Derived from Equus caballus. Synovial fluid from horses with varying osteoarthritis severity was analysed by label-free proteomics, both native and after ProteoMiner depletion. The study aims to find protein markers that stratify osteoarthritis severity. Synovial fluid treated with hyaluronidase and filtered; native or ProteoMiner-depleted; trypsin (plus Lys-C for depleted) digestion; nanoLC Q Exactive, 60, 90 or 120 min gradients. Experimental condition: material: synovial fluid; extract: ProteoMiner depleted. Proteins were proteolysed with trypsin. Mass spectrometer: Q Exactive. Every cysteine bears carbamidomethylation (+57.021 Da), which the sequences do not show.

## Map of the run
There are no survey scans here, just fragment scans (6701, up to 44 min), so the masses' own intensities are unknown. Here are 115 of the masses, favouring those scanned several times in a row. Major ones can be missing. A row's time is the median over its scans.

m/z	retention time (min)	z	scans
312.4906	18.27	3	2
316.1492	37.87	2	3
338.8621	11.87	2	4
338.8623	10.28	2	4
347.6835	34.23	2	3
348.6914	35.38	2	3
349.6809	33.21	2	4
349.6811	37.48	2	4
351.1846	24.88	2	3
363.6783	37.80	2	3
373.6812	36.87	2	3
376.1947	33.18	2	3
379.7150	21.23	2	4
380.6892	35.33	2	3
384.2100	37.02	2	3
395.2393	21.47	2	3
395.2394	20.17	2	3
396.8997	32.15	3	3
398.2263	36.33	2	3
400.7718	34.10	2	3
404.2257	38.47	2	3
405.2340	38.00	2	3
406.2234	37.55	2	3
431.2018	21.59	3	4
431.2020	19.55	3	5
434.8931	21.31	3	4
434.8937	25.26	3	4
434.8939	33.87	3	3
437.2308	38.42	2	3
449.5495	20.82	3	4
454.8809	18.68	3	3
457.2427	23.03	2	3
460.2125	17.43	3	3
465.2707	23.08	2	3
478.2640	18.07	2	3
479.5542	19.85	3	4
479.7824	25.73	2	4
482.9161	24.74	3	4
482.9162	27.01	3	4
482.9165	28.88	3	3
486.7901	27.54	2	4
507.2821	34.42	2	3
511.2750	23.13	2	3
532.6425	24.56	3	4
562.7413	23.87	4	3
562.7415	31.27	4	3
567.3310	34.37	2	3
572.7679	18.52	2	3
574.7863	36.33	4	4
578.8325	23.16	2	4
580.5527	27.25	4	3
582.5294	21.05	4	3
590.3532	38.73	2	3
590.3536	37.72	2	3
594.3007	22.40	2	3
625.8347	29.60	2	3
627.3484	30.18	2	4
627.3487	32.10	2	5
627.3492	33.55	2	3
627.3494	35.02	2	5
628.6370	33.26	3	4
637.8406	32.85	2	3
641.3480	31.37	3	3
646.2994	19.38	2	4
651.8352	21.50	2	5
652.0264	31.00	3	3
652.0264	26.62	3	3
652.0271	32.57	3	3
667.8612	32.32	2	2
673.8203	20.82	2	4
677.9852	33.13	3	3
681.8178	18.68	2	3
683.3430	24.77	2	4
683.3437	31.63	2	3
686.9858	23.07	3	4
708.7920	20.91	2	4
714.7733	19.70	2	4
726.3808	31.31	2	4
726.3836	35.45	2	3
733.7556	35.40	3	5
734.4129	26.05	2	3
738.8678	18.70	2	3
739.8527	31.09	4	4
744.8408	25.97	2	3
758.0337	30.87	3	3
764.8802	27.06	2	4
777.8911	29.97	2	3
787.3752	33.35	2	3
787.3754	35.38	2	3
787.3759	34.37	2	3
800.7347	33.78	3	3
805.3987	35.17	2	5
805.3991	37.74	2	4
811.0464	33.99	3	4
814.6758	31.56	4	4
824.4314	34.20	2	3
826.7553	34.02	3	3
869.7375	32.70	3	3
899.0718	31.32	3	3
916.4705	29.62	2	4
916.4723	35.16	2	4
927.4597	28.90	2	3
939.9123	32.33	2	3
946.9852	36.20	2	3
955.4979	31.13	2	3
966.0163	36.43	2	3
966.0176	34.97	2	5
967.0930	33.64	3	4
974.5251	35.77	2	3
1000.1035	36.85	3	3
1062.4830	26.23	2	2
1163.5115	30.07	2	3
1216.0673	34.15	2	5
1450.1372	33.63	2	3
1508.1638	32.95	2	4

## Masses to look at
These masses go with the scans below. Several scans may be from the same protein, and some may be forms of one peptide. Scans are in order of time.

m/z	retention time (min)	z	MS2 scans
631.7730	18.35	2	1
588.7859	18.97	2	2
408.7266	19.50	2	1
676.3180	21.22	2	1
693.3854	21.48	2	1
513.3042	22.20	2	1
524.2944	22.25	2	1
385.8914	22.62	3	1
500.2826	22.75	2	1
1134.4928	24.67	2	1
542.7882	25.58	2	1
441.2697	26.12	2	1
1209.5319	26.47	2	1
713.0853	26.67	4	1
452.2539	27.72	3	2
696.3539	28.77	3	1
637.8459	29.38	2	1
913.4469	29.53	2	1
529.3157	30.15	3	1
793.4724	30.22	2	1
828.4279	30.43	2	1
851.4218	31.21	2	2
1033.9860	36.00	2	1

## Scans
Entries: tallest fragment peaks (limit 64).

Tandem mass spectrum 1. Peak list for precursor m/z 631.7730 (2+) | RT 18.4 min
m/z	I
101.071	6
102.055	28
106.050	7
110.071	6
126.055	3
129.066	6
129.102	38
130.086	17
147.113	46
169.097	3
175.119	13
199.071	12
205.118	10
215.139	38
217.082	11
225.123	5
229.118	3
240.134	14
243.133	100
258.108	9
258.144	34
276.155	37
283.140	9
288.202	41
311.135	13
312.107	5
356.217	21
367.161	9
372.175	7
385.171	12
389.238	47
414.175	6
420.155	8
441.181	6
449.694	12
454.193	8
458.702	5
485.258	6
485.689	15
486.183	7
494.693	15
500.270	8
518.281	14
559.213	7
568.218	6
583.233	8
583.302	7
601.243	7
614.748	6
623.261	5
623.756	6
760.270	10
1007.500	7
Match: no peptide assigned

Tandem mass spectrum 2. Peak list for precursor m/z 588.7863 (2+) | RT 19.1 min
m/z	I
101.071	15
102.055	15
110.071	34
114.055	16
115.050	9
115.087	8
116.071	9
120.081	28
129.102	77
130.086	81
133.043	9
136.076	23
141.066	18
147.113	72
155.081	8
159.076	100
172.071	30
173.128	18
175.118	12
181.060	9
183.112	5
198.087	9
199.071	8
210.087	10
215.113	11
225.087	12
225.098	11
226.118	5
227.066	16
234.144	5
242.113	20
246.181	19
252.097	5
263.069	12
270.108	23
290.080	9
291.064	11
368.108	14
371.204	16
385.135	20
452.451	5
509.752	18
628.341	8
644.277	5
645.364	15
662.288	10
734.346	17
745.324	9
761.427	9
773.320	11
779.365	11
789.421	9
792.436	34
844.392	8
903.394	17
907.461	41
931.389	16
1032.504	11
Match: [Delta:H(2)C(2)]-DQDFNREVK 85%
From: Prothrombin (F2, F7BFJ1)
Fragment assignments: Imm-Q = 101.071, Imm-E = 102.055, a1 = 114.055, Imm-F = 120.081, y1-18 = 129.102, y1-17 = 130.086, y1 = 147.113, a2 = 242.113, y2 = 246.181, b2-18 = 252.097, b2 = 270.108, b3-17 = 368.108, b3 = 385.135, y8-17^2+ = 509.752, y5-17 = 628.341, y5 = 645.364, y6 = 792.436, a7 = 903.394, y7 = 907.461, b7 = 931.389

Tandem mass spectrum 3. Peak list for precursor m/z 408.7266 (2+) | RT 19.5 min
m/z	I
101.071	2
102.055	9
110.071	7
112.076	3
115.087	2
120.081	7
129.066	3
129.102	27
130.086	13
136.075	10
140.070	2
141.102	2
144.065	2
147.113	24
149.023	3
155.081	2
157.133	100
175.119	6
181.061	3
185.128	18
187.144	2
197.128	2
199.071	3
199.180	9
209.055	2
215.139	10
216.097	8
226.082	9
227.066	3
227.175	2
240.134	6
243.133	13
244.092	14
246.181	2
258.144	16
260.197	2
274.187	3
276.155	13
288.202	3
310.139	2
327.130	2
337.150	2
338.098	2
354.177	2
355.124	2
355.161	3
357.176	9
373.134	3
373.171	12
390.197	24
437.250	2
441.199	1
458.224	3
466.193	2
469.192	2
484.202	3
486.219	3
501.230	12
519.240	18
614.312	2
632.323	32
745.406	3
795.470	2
Match: ALLENEK 99%
From: Moesin (MSN, A0A3Q2HM18)
Fragment assignments: Imm-E = 102.055, y1-18 = 129.102, y1-17 = 130.086, y1 = 147.113, a2 = 157.133, b2 = 185.128, int LL-28 = 199.180, int LE-28 = 215.139, int EN-28 = 216.097, int EN-18 = 226.082, int LL = 227.175, int LE = 243.133, int EN = 244.092, y2-18 = 258.144, y2 = 276.155, int ENE-18 = 355.124, int LEN = 357.176, int ENE = 373.134, y3-17 = 373.171, y3 = 390.197, int LENE = 486.219, y4-18 = 501.230, y4 = 519.240, y5-18 = 614.312, y5 = 632.323, y6 = 745.406

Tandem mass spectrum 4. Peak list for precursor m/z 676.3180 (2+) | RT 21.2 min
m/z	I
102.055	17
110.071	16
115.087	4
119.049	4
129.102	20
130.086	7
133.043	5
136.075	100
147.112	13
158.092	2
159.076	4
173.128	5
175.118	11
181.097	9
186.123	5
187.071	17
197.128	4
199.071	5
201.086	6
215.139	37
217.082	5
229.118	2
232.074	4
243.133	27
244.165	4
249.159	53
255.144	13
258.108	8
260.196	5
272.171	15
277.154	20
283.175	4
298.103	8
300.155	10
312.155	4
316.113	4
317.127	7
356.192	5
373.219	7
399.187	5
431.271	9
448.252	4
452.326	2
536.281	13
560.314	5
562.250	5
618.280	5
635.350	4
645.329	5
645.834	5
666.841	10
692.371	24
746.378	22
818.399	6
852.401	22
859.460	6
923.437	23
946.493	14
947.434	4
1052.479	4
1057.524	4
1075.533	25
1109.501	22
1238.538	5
Match: LEGEACGVYTPR 99%
From: Insulin-like growth factor-binding protein 2 (IGFBP2, A0A3Q2HNV2)
Fragment assignments: Imm-E = 102.055, Imm-C(cam) = 133.043, Imm-Y = 136.075, y1-17 = 158.092, int EG-28 = 159.076, y1 = 175.118, int EG = 187.071, int EA = 201.086, a2 = 215.139, int AC = 232.074, b2 = 243.133, y2-17 = 255.144, int GEA = 258.108, y2 = 272.171, int EGE-18 = 298.103, b3 = 300.155, int EGE = 316.113, int CGV = 317.127, y3-17 = 356.192, y3 = 373.219, y4 = 536.281, y5 = 635.350, y6 = 692.371, y7 = 852.401, y8 = 923.437, y9 = 1052.479, y10 = 1109.501, y11 = 1238.538

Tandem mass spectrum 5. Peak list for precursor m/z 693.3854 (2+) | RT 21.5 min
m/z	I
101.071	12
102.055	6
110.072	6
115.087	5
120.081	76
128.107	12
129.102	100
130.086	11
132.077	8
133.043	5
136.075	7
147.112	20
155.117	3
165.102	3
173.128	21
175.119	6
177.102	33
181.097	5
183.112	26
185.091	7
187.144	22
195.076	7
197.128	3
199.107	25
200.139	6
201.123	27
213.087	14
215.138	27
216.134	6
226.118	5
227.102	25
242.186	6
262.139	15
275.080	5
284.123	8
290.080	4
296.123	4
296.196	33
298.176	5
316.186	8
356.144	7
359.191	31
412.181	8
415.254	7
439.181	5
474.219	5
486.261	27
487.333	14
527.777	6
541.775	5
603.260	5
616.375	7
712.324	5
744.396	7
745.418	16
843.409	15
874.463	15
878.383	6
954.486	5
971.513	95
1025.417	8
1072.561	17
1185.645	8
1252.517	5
Match: VTLTPEEEARLK 99%
From: L-lactate dehydrogenase (LDHA, A0A9L0S7B8)
Fragment assignments: Imm-E = 102.055, y1-18 = 129.102, y1-17 = 130.086, y1 = 147.112, a2 = 173.128, b2-18 = 183.112, b2 = 201.123, y2-18 = 242.186, b3-18 = 296.196, int TLT-18 = 298.176, int TLT = 316.186, int PEE = 356.144, b4 = 415.254, y8^2+ = 486.261, y4 = 487.333, y9-18^2+ = 527.777, y5 = 616.375, int PEEEAR = 712.324, y6 = 745.418, y7 = 874.463, y8-17 = 954.486, y8 = 971.513, y9 = 1072.561, y10 = 1185.645

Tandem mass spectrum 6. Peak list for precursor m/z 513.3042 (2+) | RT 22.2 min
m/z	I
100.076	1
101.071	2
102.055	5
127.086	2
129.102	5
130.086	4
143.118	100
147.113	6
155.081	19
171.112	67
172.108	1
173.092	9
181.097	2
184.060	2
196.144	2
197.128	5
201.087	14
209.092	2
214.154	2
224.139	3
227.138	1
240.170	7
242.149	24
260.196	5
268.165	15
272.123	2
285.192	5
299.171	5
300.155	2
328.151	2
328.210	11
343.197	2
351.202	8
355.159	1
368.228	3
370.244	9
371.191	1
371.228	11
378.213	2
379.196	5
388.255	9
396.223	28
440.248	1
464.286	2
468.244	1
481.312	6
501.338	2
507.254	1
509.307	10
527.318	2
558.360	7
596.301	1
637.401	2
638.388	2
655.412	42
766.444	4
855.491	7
Match: AVAEPGIQLK 99%
From: Thrombospondin-4 (THBS4, F7E0P3)
Fragment assignments: Imm-Q = 101.071, Imm-E = 102.055, int PG-28 = 127.086, y1-18 = 129.102, y1-17 = 130.086, a2 = 143.118, y1 = 147.113, int PG = 155.081, b2 = 171.112, int AE-28 = 173.092, int AE = 201.087, a3 = 214.154, b3-18 = 224.139, b3 = 242.149, y2 = 260.196, int PGI = 268.165, int GIQ = 299.171, int VAE = 300.155, y6^2+ = 328.210, a4 = 343.197, int AEPG = 355.159, y3-18 = 370.244, b4 = 371.191, y3-17 = 371.228, y3 = 388.255, int PGIQ = 396.223, a5 = 440.248, b5 = 468.244, y4 = 501.338, b6-18 = 507.254, int PGIQL = 509.307, y5 = 558.360, y6-17 = 638.388, y6 = 655.412, y7-18 = 766.444, y8 = 855.491

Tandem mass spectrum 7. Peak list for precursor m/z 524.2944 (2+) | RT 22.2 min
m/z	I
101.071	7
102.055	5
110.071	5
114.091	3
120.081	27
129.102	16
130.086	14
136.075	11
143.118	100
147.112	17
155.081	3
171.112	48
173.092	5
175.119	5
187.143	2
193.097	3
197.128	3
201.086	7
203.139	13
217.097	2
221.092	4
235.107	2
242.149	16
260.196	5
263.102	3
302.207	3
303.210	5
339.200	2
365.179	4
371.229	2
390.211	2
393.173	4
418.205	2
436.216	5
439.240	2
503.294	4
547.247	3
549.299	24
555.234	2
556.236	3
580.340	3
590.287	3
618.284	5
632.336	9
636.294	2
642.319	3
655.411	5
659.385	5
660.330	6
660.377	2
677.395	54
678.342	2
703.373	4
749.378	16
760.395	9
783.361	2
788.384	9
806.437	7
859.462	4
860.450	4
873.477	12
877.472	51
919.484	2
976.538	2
Compared with scan 6, the neutral mass is about 21.98 Da heavier. Recurring here: that scan's b2, b3, y1, y2 and y6. Shifted by that mass: scan 6's b4 to 393.173, y8 to 877.472.
Match: AVAEPGIQLK with a sodium ion in place of a proton (+21.982 Da); the site is not settled 90%
From: Thrombospondin-4 (THBS4, F7E0P3)
Fragment assignments: Imm-Q = 101.071, y1-18 = 129.102, y1-17 = 130.086, a2 = 143.118, y1 = 147.112, int PG = 155.081, b2 = 171.112, b3 = 242.149, y2 = 260.196, a4 = 365.179, y3-17 = 371.229, b4 = 393.173, y8^2+ = 439.240, b6 = 547.247, a7 = 632.336, b7-18 = 642.319, y6 = 655.411, b7 = 660.330, a8 = 760.395, b8 = 788.384, y7 = 806.437, y8-18 = 859.462, y8-17 = 860.450, y8 = 877.472, y9 = 976.538

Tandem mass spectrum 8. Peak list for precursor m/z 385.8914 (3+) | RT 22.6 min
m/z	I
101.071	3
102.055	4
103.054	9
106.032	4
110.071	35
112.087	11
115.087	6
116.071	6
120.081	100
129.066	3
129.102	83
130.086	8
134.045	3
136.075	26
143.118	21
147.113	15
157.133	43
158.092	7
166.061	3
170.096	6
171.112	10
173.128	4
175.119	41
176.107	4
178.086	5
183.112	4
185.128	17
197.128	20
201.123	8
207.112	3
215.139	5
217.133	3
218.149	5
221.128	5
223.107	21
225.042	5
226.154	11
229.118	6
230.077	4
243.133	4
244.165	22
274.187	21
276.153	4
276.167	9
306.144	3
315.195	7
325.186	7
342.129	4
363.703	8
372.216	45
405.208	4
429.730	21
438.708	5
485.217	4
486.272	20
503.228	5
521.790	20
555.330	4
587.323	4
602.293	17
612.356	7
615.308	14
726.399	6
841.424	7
Match: LALDNGGLARR 99%
From: Inter-alpha-trypsin inhibitor heavy chain 4 (ITIH4, A0A3Q2H3F6)
Fragment assignments: Imm-R-17 = 112.087, a2 = 157.133, y1-17 = 158.092, y1 = 175.119, b2 = 185.128, y6^2+ = 315.195, y7-17^2+ = 363.703, y7^2+ = 372.216, y8^2+ = 429.730, y9^2+ = 486.272, y10^2+ = 521.790, y5-17 = 555.330, y6-17 = 612.356, y7-17 = 726.399, y8-17 = 841.424

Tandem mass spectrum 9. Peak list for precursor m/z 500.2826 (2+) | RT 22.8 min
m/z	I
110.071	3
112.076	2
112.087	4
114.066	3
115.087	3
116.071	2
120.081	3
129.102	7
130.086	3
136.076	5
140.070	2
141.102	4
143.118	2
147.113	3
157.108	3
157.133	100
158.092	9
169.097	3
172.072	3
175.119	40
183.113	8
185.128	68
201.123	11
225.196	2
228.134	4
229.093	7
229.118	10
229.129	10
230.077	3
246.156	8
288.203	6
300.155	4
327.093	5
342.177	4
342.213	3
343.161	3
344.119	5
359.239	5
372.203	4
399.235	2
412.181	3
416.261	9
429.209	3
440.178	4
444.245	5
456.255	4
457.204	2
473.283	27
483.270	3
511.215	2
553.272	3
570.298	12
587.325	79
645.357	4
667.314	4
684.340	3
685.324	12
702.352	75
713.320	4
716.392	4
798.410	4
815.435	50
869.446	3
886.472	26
Match: LALDNGGLAR 99%
From: Inter-alpha-trypsin inhibitor heavy chain 4 (ITIH4, A0A3Q2H3F6)
Fragment assignments: Imm-R-17 = 112.087, y1-18 = 157.108, a2 = 157.133, y1-17 = 158.092, int NG = 172.072, y1 = 175.119, b2 = 185.128, int LD-28 = 201.123, int GGL = 228.134, int NGG = 229.093, int LD = 229.118, y2-17 = 229.129, int DN = 230.077, y2 = 246.156, int ALD = 300.155, int NGGL = 342.177, y3-17 = 342.213, int LDN = 343.161, int DNGG = 344.119, y3 = 359.239, y4-17 = 399.235, y4 = 416.261, y5-17 = 456.255, y5 = 473.283, y6-17 = 570.298, y6 = 587.325, y7-18 = 684.340, y7-17 = 685.324, y7 = 702.352, y8-17 = 798.410, y8 = 815.435, y9-17 = 869.446, y9 = 886.472

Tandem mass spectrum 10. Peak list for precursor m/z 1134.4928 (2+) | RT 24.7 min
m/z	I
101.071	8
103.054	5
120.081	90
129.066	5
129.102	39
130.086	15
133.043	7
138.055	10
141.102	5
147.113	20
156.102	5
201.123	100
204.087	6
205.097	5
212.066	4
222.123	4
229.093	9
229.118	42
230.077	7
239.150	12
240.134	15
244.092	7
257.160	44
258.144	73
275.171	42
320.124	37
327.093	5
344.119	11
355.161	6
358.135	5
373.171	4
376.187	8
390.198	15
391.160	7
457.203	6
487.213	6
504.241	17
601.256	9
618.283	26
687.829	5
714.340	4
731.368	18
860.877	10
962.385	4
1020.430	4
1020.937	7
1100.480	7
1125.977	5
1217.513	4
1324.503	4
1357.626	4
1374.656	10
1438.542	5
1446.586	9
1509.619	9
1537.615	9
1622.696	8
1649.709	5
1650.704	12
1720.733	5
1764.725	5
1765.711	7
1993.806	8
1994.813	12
Match: DIFGDACDNCRNVLNNDQK 99%
From: Thrombospondin-4 (THBS4, F7E0P3)
Fragment assignments: Imm-Q = 101.071, Imm-F = 120.081, y1-18 = 129.102, y1-17 = 130.086, Imm-C(cam) = 133.043, y1 = 147.113, a2 = 201.123, int FG = 205.097, int NN = 229.093, b2 = 229.118, int DN = 230.077, int DQ = 244.092, y2-18 = 257.160, y2-17 = 258.144, y2 = 275.171, int FGD = 320.124, int NND = 344.119, int NDQ = 358.135, y3-17 = 373.171, b3 = 376.187, y3 = 390.198, int FGDA = 391.160, int LNND = 457.203, y4-17 = 487.213, y4 = 504.241, b6-18 = 601.256, y5 = 618.283, y11^2+ = 687.829, y6-17 = 714.340, y6 = 731.368, y14^2+ = 860.877, y17^2+ = 1020.430, y17^2+ isotope = 1020.937, prec-17^2+ = 1125.977, b11 = 1324.503, y11-17 = 1357.626, y11 = 1374.656, b12 = 1438.542, a13 = 1509.619, b13 = 1537.615, a14 = 1622.696, y13 = 1649.709, b14 = 1650.704, y14 = 1720.733, b15 = 1764.725, b17 = 1993.806, b17 isotope = 1994.813

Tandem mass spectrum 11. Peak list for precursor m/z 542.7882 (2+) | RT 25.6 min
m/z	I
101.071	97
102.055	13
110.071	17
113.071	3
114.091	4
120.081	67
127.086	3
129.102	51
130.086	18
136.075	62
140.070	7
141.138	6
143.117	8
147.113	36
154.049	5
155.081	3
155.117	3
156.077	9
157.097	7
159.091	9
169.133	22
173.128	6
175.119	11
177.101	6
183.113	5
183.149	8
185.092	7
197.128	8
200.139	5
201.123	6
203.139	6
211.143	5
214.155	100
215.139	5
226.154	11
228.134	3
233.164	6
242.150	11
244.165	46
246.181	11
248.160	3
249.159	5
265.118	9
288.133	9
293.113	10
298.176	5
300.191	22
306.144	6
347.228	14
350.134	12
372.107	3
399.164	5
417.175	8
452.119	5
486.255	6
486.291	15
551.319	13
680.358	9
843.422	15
Match: LQYELQYK 80%
From: Interleukin 21 receptor (IL21R, F7BSP0), if the peptide is right
Fragment assignments: Imm-Q = 101.071, Imm-E = 102.055, y1-18 = 129.102, y1-17 = 130.086, Imm-Y = 136.075, y1 = 147.113, a2 = 214.155, b2 = 242.150, y4 = 551.319, y5 = 680.358, y6 = 843.422

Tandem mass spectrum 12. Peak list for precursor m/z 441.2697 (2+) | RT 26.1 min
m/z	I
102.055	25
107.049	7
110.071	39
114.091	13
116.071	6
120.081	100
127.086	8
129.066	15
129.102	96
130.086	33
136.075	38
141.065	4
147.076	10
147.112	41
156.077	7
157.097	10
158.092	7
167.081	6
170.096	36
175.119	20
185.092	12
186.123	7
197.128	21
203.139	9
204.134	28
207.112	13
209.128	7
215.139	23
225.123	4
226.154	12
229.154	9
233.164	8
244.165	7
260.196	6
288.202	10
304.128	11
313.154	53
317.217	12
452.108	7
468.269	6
Match: none found

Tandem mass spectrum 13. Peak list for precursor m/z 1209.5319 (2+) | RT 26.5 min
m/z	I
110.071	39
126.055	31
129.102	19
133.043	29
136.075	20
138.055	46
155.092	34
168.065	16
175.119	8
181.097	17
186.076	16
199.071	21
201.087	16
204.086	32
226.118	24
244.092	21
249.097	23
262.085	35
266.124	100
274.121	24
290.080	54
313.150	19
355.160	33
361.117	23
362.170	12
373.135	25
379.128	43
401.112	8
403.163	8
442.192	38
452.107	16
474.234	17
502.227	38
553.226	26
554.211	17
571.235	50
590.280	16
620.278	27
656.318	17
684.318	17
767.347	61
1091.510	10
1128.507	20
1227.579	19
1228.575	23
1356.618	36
Match: HQPQEFPTYVEPTNEEICEA 90%
From: Vitamin D-binding protein (GC, F6T0P6)
Fragment assignments: Imm-H = 110.071, Imm-C(cam) = 133.043, Imm-Y = 136.075, y2-18 = 201.087, b2-17 = 249.097, b2 = 266.124, int PTN = 313.150, int PQE = 355.160, y3-18 = 361.117, int PTY = 362.170, int NEE = 373.135, y3 = 379.128, int EIC = 403.163, int EPTN = 442.192, int PQEF = 502.227, int PTNEE = 571.235, int PTYVE = 590.280, b5 = 620.278, int PTNEEI = 684.318, b6 = 767.347, b9 = 1128.507, b10 = 1227.579, b10 isotope = 1228.575, b11 = 1356.618

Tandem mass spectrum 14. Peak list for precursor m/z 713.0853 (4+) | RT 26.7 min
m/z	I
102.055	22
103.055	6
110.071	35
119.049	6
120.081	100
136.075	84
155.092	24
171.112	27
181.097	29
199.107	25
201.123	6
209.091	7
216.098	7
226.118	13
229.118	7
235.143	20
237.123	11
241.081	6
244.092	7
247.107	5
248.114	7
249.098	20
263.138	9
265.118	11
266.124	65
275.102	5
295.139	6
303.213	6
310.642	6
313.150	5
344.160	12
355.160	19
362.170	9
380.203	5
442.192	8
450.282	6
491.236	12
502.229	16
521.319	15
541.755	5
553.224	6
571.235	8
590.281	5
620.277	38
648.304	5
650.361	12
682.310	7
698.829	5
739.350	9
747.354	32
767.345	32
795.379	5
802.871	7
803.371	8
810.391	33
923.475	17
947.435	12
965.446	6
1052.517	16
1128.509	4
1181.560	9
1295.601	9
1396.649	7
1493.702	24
Compared with scan 13, the neutral mass is about 431.26 Da heavier. The peaks in common include scan 13's b2, b5, b6 and b9. Shifted by that mass: scan 13's y3 to 810.391 (y6 here).
Match: HQPQEFPTYVEPTNEEICEAFRK 99%
From: Vitamin D-binding protein (GC, F6T0P6)
Fragment assignments: Imm-E = 102.055, Imm-H = 110.071, Imm-F = 120.081, Imm-Y = 136.075, int PT-28 = 171.112, int PT-18 = 181.097, int PT = 199.107, int VE-28 = 201.123, int TN = 216.098, int QP = 226.118, int VE = 229.118, int YV-28 = 235.143, int TY-28 = 237.123, int NE = 244.092, int TY-18 = 247.107, b2-18 = 248.114, b2-17 = 249.098, int YV = 263.138, int TY = 265.118, b2 = 266.124, int PTN-18 = 295.139, y2 = 303.213, b5^2+ = 310.642, int PTN = 313.150, int PTY-18 = 344.160, int PQE = 355.160, int PTY = 362.170, int EPTN = 442.192, y3 = 450.282, b4 = 491.236, int PQEF = 502.229, y4 = 521.319, int PTNEE = 571.235, int PTYVE = 590.281, b5 = 620.277, y10^2+ = 648.304, y5 = 650.361, y11^2+ = 698.829, a6 = 739.350, y12^2+ = 747.354, b6 = 767.345, y13-18^2+ = 802.871, y13-18^2+ isotope = 803.371, y6 = 810.391, y7 = 923.475, b8-18 = 947.435, b8 = 965.446, y8 = 1052.517, b9 = 1128.509, y9 = 1181.560, y10 = 1295.601, y11 = 1396.649, y12 = 1493.702

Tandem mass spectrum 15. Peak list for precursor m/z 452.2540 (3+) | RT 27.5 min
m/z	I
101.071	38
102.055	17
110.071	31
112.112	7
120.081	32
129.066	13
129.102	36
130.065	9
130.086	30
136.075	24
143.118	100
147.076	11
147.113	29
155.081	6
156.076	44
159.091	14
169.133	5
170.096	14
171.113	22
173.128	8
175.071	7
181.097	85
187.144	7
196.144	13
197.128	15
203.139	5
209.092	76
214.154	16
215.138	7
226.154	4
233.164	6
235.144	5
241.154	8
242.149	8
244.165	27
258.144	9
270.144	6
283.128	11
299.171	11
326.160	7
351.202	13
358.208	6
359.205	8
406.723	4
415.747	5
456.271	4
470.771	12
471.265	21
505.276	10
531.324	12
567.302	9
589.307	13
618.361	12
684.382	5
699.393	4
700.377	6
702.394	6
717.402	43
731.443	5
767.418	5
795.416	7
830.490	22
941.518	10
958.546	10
Match: EPGLQIWRVEK 99%
From: Gelsolin (GSN, Q28372)
Fragment assignments: Imm-Q = 101.071, a1 = 102.055, y1-18 = 129.102, y1-17 = 130.086, y1 = 147.113, Imm-W = 159.091, b2-18 = 209.092, y2-18 = 258.144, int GLQ = 299.171, y5^2+ = 359.205, y6^2+ = 415.747, int IWR = 456.271, y7-18^2+ = 470.771, y7-17^2+ = 471.265, y4 = 531.324, y5-18 = 699.393, y5-17 = 700.377, y5 = 717.402, y6 = 830.490, y7-17 = 941.518, y7 = 958.546

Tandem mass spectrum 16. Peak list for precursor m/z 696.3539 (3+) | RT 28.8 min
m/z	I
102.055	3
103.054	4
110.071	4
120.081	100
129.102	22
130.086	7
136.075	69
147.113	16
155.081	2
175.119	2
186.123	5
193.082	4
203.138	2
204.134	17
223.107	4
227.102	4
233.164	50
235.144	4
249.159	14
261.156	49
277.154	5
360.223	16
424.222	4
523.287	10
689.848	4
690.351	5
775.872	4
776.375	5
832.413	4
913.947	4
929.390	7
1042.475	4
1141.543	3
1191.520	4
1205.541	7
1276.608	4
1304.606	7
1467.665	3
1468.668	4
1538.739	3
Match: FLYLGDDRNIEEVYVGGK 99%
From: Guanine deaminase (GDA, A0A9L0RZV4)
Fragment assignments: Imm-E = 102.055, Imm-F = 120.081, y1-18 = 129.102, y1-17 = 130.086, Imm-Y = 136.075, y1 = 147.113, y2-18 = 186.123, y2 = 204.134, a2 = 233.164, int LY-28 = 249.159, b2 = 261.156, int LY = 277.154, y4 = 360.223, b3 = 424.222, y5 = 523.287, y12^2+ = 689.848, prec-18^3+ = 690.351, y14^2+ = 775.872, y14^2+ isotope = 776.375, y15^2+ = 832.413, b15^2+ = 913.947

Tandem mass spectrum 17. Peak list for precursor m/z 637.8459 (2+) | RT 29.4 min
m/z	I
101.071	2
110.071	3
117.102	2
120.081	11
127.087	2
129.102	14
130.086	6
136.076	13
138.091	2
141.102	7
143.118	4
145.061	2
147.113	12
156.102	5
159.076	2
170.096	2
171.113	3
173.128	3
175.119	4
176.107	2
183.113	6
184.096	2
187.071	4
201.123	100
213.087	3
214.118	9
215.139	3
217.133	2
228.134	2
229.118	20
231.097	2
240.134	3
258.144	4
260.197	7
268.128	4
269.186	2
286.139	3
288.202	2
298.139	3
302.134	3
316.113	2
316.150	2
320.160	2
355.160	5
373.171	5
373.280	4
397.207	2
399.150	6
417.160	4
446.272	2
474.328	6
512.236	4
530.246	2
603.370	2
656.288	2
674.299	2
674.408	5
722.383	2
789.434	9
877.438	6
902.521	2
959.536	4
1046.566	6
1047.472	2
Match: DLSGLDAETLLK 99%
From: Tyrosine-protein phosphatase non-receptor type (PTPN6, F6U9W6)
Fragment assignments: y1-18 = 129.102, y1-17 = 130.086, int GL-28 = 143.118, int SG = 145.061, y1 = 147.113, int DA-28 = 159.076, int GL = 171.113, int DA = 187.071, a2 = 201.123, int ET-18 = 213.087, int TL = 215.139, b2 = 229.118, int ET = 231.097, int LSG-18 = 240.134, int LSG = 258.144, y2 = 260.197, int GLD = 286.139, b3-18 = 298.139, int AET = 302.134, int DAE = 316.113, b3 = 316.150, b4-18 = 355.160, b4 = 373.171, y3 = 373.280, int DAET = 417.160, y4 = 474.328, y5 = 603.370, y6 = 674.408, y7 = 789.434, y8 = 902.521, y9 = 959.536, y10 = 1046.566

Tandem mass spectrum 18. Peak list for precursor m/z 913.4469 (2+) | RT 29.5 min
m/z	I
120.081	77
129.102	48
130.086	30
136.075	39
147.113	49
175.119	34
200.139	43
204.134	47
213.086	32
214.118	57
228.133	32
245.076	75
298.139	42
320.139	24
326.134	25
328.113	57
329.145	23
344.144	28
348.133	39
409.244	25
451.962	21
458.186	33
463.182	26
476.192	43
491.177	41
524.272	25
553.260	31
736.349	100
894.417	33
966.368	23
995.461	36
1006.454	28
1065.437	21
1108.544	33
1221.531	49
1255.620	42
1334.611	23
Match: EDVNIFLTGTPDDYVK 99%
From: Major allergen I polypeptide chain 1-like (A0A9L0TNE5)
Fragment assignments: Imm-F = 120.081, y1-18 = 129.102, y1-17 = 130.086, Imm-Y = 136.075, y1 = 147.113, int NI-28 = 200.139, int PD = 213.086, int VN = 214.118, int NI = 228.133, b2 = 245.076, b3-18 = 326.134, int PDD = 328.113, int DVN = 329.145, b3 = 344.144, y3 = 409.244, b4 = 458.186, int PDDY = 491.177, y4 = 524.272, b5-18 = 553.260, y6 = 736.349, y8 = 894.417, y9 = 995.461, y10 = 1108.544, y11 = 1255.620

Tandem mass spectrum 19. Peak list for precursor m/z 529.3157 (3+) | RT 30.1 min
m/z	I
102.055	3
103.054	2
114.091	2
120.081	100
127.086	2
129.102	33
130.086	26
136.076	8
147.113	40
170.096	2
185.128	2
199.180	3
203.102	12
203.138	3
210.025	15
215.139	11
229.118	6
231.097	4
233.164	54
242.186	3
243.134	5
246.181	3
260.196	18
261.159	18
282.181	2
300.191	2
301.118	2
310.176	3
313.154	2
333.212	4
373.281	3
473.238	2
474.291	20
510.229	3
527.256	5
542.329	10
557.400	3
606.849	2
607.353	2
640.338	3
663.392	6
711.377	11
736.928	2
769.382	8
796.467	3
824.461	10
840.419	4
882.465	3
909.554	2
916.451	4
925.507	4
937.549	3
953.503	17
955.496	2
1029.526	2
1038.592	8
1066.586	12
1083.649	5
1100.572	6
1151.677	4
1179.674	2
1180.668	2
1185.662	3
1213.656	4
Match: LFLEPSRADIALLK 99%
From: Plasminogen (PLG, A0A9L0SQ87)
Fragment assignments: Imm-E = 102.055, Imm-F = 120.081, y1-18 = 129.102, y1-17 = 130.086, y1 = 147.113, int IA = 185.128, int LE-28 = 215.139, int DI = 229.118, a2 = 233.164, y2-18 = 242.186, int LE = 243.134, y2 = 260.196, b2 = 261.159, y3 = 373.281, int PSRAD = 527.256, y10^2+ = 542.329, y5 = 557.400, y11^2+ = 606.849, y11^2+ isotope = 607.353, int PSRADI = 640.338, y12^2+ = 663.392, y13^2+ = 736.928, b9 = 1029.526, y10 = 1083.649, a11 = 1185.662, b11 = 1213.656

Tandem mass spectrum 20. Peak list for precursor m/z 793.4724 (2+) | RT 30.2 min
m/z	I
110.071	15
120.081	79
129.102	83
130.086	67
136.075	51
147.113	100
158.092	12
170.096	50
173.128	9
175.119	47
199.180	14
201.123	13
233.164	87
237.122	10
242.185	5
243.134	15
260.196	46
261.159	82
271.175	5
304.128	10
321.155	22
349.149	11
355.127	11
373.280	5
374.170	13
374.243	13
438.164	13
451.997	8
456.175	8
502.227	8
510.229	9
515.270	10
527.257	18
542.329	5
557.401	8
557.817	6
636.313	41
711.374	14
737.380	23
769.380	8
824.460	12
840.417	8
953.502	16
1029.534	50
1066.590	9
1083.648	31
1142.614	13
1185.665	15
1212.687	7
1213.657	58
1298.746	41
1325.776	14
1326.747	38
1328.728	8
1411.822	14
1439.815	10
Same neutral mass as scan 19, at another charge and at about the same time. The peaks in common include that scan's b9, b11, y1, y2, y3, y5, y10 and y10^2+.
Match: LFLEPSRADIALLK 99%
From: Plasminogen (PLG, A0A9L0SQ87)
Fragment assignments: Imm-F = 120.081, y1-18 = 129.102, y1-17 = 130.086, y1 = 147.113, a2 = 233.164, y2-18 = 242.185, int LE = 243.134, y2 = 260.196, b2 = 261.159, y3 = 373.280, b3 = 374.243, b9^2+ = 515.270, int PSRAD = 527.257, y10^2+ = 542.329, y5 = 557.401, b9 = 1029.534, y10 = 1083.648, b10 = 1142.614, a11 = 1185.665, y11 = 1212.687, b11 = 1213.657, a12 = 1298.746, y12 = 1325.776, b12 = 1326.747, a13 = 1411.822, b13 = 1439.815

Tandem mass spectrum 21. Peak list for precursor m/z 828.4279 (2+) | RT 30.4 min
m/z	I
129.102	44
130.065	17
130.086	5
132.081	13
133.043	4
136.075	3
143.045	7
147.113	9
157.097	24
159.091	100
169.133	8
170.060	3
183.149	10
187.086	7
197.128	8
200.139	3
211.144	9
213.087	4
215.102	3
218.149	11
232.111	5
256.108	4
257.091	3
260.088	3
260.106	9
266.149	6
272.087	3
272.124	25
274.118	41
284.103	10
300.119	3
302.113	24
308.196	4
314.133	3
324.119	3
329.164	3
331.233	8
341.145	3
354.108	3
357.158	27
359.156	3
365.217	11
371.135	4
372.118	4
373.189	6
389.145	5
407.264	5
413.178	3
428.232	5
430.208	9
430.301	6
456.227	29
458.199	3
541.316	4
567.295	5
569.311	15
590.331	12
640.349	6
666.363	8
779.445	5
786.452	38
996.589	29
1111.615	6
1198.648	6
Match: GVDWSDPLPVCVIAK 99%
From: Complement component 4 binding protein alpha (C4BPA, A0A3Q2HVB6)
Fragment assignments: a2 = 129.102, y1-17 = 130.086, Imm-C(cam) = 133.043, y1 = 147.113, b2 = 157.097, Imm-W = 159.091, int PV-28 = 169.133, int PL-28 = 183.149, int PV = 197.128, y2-18 = 200.139, int PL = 211.144, int DP = 213.087, int VD = 215.102, y2 = 218.149, int VC-28 = 232.111, int WS-18 = 256.108, int VC = 260.106, b3 = 272.124, int WS = 274.118, int SDP = 300.119, int DW = 302.113, int PLP = 308.196, y3 = 331.233, int PVC = 357.158, int DWS-18 = 371.135, int CVI = 373.189, int DWS = 389.145, int PLPV = 407.264, a4 = 430.208, y4 = 430.301, int PVCV = 456.227, b4 = 458.199, int PLPVC = 567.295, int PVCVI = 569.311, y5 = 590.331, int PVCVIA = 640.349, int PLPVCV = 666.363, y7 = 786.452, y9 = 996.589, y10 = 1111.615, y11 = 1198.648

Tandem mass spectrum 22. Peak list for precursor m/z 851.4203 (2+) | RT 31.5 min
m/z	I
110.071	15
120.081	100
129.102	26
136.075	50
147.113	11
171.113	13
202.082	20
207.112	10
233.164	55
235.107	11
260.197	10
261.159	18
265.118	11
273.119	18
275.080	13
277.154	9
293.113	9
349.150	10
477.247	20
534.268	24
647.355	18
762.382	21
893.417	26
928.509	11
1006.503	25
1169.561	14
Match: LFSNAYLMDLGGCLK 99%
From: Aldehyde dehydrogenase 1A1 (ALDH1A1, P15437)
Fragment assignments: Imm-F = 120.081, y1-18 = 129.102, Imm-Y = 136.075, y1 = 147.113, int LG = 171.113, int SN = 202.082, int FS-28 = 207.112, a2 = 233.164, int FS = 235.107, y2 = 260.197, b2 = 261.159, int SNA = 273.119, int GGC = 275.080, int YL = 277.154, int FSN = 349.150, y4 = 477.247, y5 = 534.268, y6 = 647.355, y7 = 762.382, y8 = 893.417, y9 = 1006.503, y10 = 1169.561

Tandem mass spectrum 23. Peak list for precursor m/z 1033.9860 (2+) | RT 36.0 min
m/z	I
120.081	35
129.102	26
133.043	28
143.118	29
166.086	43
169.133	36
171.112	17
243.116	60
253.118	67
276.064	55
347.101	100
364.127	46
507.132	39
Match: CDACPVGFSGPVLQGVGISF 90%
From: Thrombospondin-4 (THBS4, F7E0P3)
Fragment assignments: Imm-F = 120.081, a1 = 133.043, int GI-28 = 143.118, y1 = 166.086, int GI = 171.112, y2 = 253.118, b2 = 276.064, b3 = 347.101, b4 = 507.132

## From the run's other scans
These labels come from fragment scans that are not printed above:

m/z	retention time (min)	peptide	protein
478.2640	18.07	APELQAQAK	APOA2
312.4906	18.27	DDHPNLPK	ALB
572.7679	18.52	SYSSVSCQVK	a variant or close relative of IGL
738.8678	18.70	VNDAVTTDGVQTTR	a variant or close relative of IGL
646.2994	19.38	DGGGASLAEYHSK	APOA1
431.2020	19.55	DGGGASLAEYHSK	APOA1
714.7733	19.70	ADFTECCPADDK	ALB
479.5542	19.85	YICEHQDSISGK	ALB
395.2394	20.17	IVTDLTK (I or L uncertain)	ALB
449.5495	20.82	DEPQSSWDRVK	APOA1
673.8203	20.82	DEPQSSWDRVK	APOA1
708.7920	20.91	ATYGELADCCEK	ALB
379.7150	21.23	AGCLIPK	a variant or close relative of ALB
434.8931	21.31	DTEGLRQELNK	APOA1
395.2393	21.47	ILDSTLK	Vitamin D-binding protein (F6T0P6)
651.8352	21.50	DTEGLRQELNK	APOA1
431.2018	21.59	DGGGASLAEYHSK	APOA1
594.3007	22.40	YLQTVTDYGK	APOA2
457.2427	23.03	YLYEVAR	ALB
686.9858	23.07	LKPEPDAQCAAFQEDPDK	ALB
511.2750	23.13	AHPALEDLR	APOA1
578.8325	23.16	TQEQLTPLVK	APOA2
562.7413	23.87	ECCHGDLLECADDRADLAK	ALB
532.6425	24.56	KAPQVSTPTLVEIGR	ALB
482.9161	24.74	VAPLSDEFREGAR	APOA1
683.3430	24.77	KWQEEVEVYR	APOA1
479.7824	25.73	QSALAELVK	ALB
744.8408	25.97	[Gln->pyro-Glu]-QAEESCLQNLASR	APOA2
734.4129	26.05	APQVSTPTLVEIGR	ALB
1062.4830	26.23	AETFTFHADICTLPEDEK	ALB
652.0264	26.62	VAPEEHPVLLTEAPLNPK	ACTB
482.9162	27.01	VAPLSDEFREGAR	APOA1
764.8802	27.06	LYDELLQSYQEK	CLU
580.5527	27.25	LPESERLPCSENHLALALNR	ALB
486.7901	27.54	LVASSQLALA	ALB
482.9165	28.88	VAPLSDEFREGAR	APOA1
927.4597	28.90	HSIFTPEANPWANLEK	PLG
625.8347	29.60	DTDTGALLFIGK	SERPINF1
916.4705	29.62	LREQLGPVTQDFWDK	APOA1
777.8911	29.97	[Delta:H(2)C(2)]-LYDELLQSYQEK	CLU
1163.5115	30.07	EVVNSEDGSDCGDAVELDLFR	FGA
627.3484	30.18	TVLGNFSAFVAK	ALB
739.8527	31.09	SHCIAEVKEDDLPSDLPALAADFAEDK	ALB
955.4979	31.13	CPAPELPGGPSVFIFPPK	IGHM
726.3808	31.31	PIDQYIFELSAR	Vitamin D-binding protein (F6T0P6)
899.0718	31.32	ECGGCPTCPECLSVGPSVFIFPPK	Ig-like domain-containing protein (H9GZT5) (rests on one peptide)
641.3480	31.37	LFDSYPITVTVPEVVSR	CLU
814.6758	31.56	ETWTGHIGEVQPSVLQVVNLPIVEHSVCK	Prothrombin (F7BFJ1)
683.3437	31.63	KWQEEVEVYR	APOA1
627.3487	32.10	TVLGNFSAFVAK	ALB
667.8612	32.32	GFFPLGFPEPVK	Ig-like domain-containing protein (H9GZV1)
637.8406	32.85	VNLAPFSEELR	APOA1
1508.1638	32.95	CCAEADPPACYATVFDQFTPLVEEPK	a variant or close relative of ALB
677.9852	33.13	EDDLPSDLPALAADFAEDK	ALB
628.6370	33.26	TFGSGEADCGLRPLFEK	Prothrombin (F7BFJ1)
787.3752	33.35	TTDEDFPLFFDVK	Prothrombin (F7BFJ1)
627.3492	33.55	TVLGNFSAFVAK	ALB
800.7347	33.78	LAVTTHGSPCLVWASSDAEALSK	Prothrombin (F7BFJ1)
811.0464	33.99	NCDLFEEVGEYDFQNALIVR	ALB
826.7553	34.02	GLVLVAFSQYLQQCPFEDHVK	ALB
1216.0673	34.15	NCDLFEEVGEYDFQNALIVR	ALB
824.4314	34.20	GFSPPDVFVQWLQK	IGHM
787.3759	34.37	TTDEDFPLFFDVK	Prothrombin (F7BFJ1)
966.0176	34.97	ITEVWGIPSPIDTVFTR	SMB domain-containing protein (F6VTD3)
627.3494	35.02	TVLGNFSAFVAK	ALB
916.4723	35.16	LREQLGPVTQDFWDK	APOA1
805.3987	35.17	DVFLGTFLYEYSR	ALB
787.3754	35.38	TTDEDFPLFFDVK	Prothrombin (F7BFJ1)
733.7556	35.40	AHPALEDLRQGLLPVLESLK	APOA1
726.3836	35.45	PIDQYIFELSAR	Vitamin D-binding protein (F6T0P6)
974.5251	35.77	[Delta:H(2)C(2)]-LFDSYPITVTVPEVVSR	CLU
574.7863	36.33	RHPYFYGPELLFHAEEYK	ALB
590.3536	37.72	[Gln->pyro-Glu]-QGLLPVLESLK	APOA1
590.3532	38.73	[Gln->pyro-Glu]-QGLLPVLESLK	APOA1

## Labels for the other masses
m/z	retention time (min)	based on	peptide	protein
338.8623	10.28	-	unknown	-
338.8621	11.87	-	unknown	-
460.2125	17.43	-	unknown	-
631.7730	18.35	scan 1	unknown	-
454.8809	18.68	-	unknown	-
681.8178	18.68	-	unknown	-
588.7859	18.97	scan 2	[Delta:H(2)C(2)]-DQDFNREVK	Prothrombin (F7BFJ1)
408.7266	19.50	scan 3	ALLENEK	MSN
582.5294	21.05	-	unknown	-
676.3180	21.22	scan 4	LEGEACGVYTPR	IGFBP2
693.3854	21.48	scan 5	VTLTPEEEARLK	LDHA
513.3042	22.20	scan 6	AVAEPGIQLK	THBS4
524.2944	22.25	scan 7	AVAEPGIQLK plus a sodium ion in place of a proton (+21.982 Da), site not determined	THBS4
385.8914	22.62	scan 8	LALDNGGLARR	ITIH4
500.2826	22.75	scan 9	LALDNGGLAR	ITIH4
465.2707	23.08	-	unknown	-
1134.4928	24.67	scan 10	DIFGDACDNCRNVLNNDQK	THBS4
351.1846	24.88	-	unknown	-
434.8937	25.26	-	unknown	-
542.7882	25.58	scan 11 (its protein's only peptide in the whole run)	LQYELQYK (uncertain)	IL21R, if the peptide is right (rests on one peptide)
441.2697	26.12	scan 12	unknown	-
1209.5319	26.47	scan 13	HQPQEFPTYVEPTNEEICEA	Vitamin D-binding protein (F6T0P6)
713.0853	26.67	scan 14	HQPQEFPTYVEPTNEEICEAFRK	Vitamin D-binding protein (F6T0P6)
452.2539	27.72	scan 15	EPGLQIWRVEK	GSN
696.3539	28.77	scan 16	FLYLGDDRNIEEVYVGGK	GDA
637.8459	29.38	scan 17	DLSGLDAETLLK	PTPN6
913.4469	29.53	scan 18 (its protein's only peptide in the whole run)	EDVNIFLTGTPDDYVK	Major allergen I polypeptide chain 1-like (A0A9L0TNE5) (rests on one peptide)
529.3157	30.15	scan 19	LFLEPSRADIALLK	PLG
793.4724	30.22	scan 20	LFLEPSRADIALLK	PLG
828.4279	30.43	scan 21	GVDWSDPLPVCVIAK	C4BPA
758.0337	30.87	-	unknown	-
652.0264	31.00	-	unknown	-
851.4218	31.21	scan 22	LFSNAYLMDLGGCLK	ALDH1A1
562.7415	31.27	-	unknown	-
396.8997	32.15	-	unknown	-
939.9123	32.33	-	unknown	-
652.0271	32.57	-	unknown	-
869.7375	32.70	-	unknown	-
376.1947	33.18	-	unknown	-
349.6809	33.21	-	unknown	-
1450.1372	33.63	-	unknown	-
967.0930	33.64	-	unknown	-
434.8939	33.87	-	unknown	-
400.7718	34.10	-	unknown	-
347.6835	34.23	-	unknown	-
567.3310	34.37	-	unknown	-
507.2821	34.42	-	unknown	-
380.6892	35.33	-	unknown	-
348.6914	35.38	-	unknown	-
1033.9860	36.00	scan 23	CDACPVGFSGPVLQGVGISF	THBS4
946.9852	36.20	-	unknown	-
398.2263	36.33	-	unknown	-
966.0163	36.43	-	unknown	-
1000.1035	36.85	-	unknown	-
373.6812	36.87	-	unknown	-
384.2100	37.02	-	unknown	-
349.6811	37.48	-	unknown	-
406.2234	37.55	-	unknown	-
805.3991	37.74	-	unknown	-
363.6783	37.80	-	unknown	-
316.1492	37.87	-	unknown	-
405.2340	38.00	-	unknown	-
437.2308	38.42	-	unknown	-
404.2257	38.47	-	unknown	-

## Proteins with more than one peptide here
- Scans 6, 7, 10 and 23: 3 peptides of Thrombospondin-4 (THBS4, F7E0P3). These scans cover residues 350-369, 537-555 and 828-837 of its 961 residues.
- Scans 8 and 9: 2 peptides of Inter-alpha-trypsin inhibitor heavy chain 4 (ITIH4, A0A3Q2H3F6). These scans cover residues 505-515 of its 984 residues.
- Scans 13 and 14: 2 peptides of Vitamin D-binding protein (GC, F6T0P6). These scans cover residues 142-164 of its 488 residues.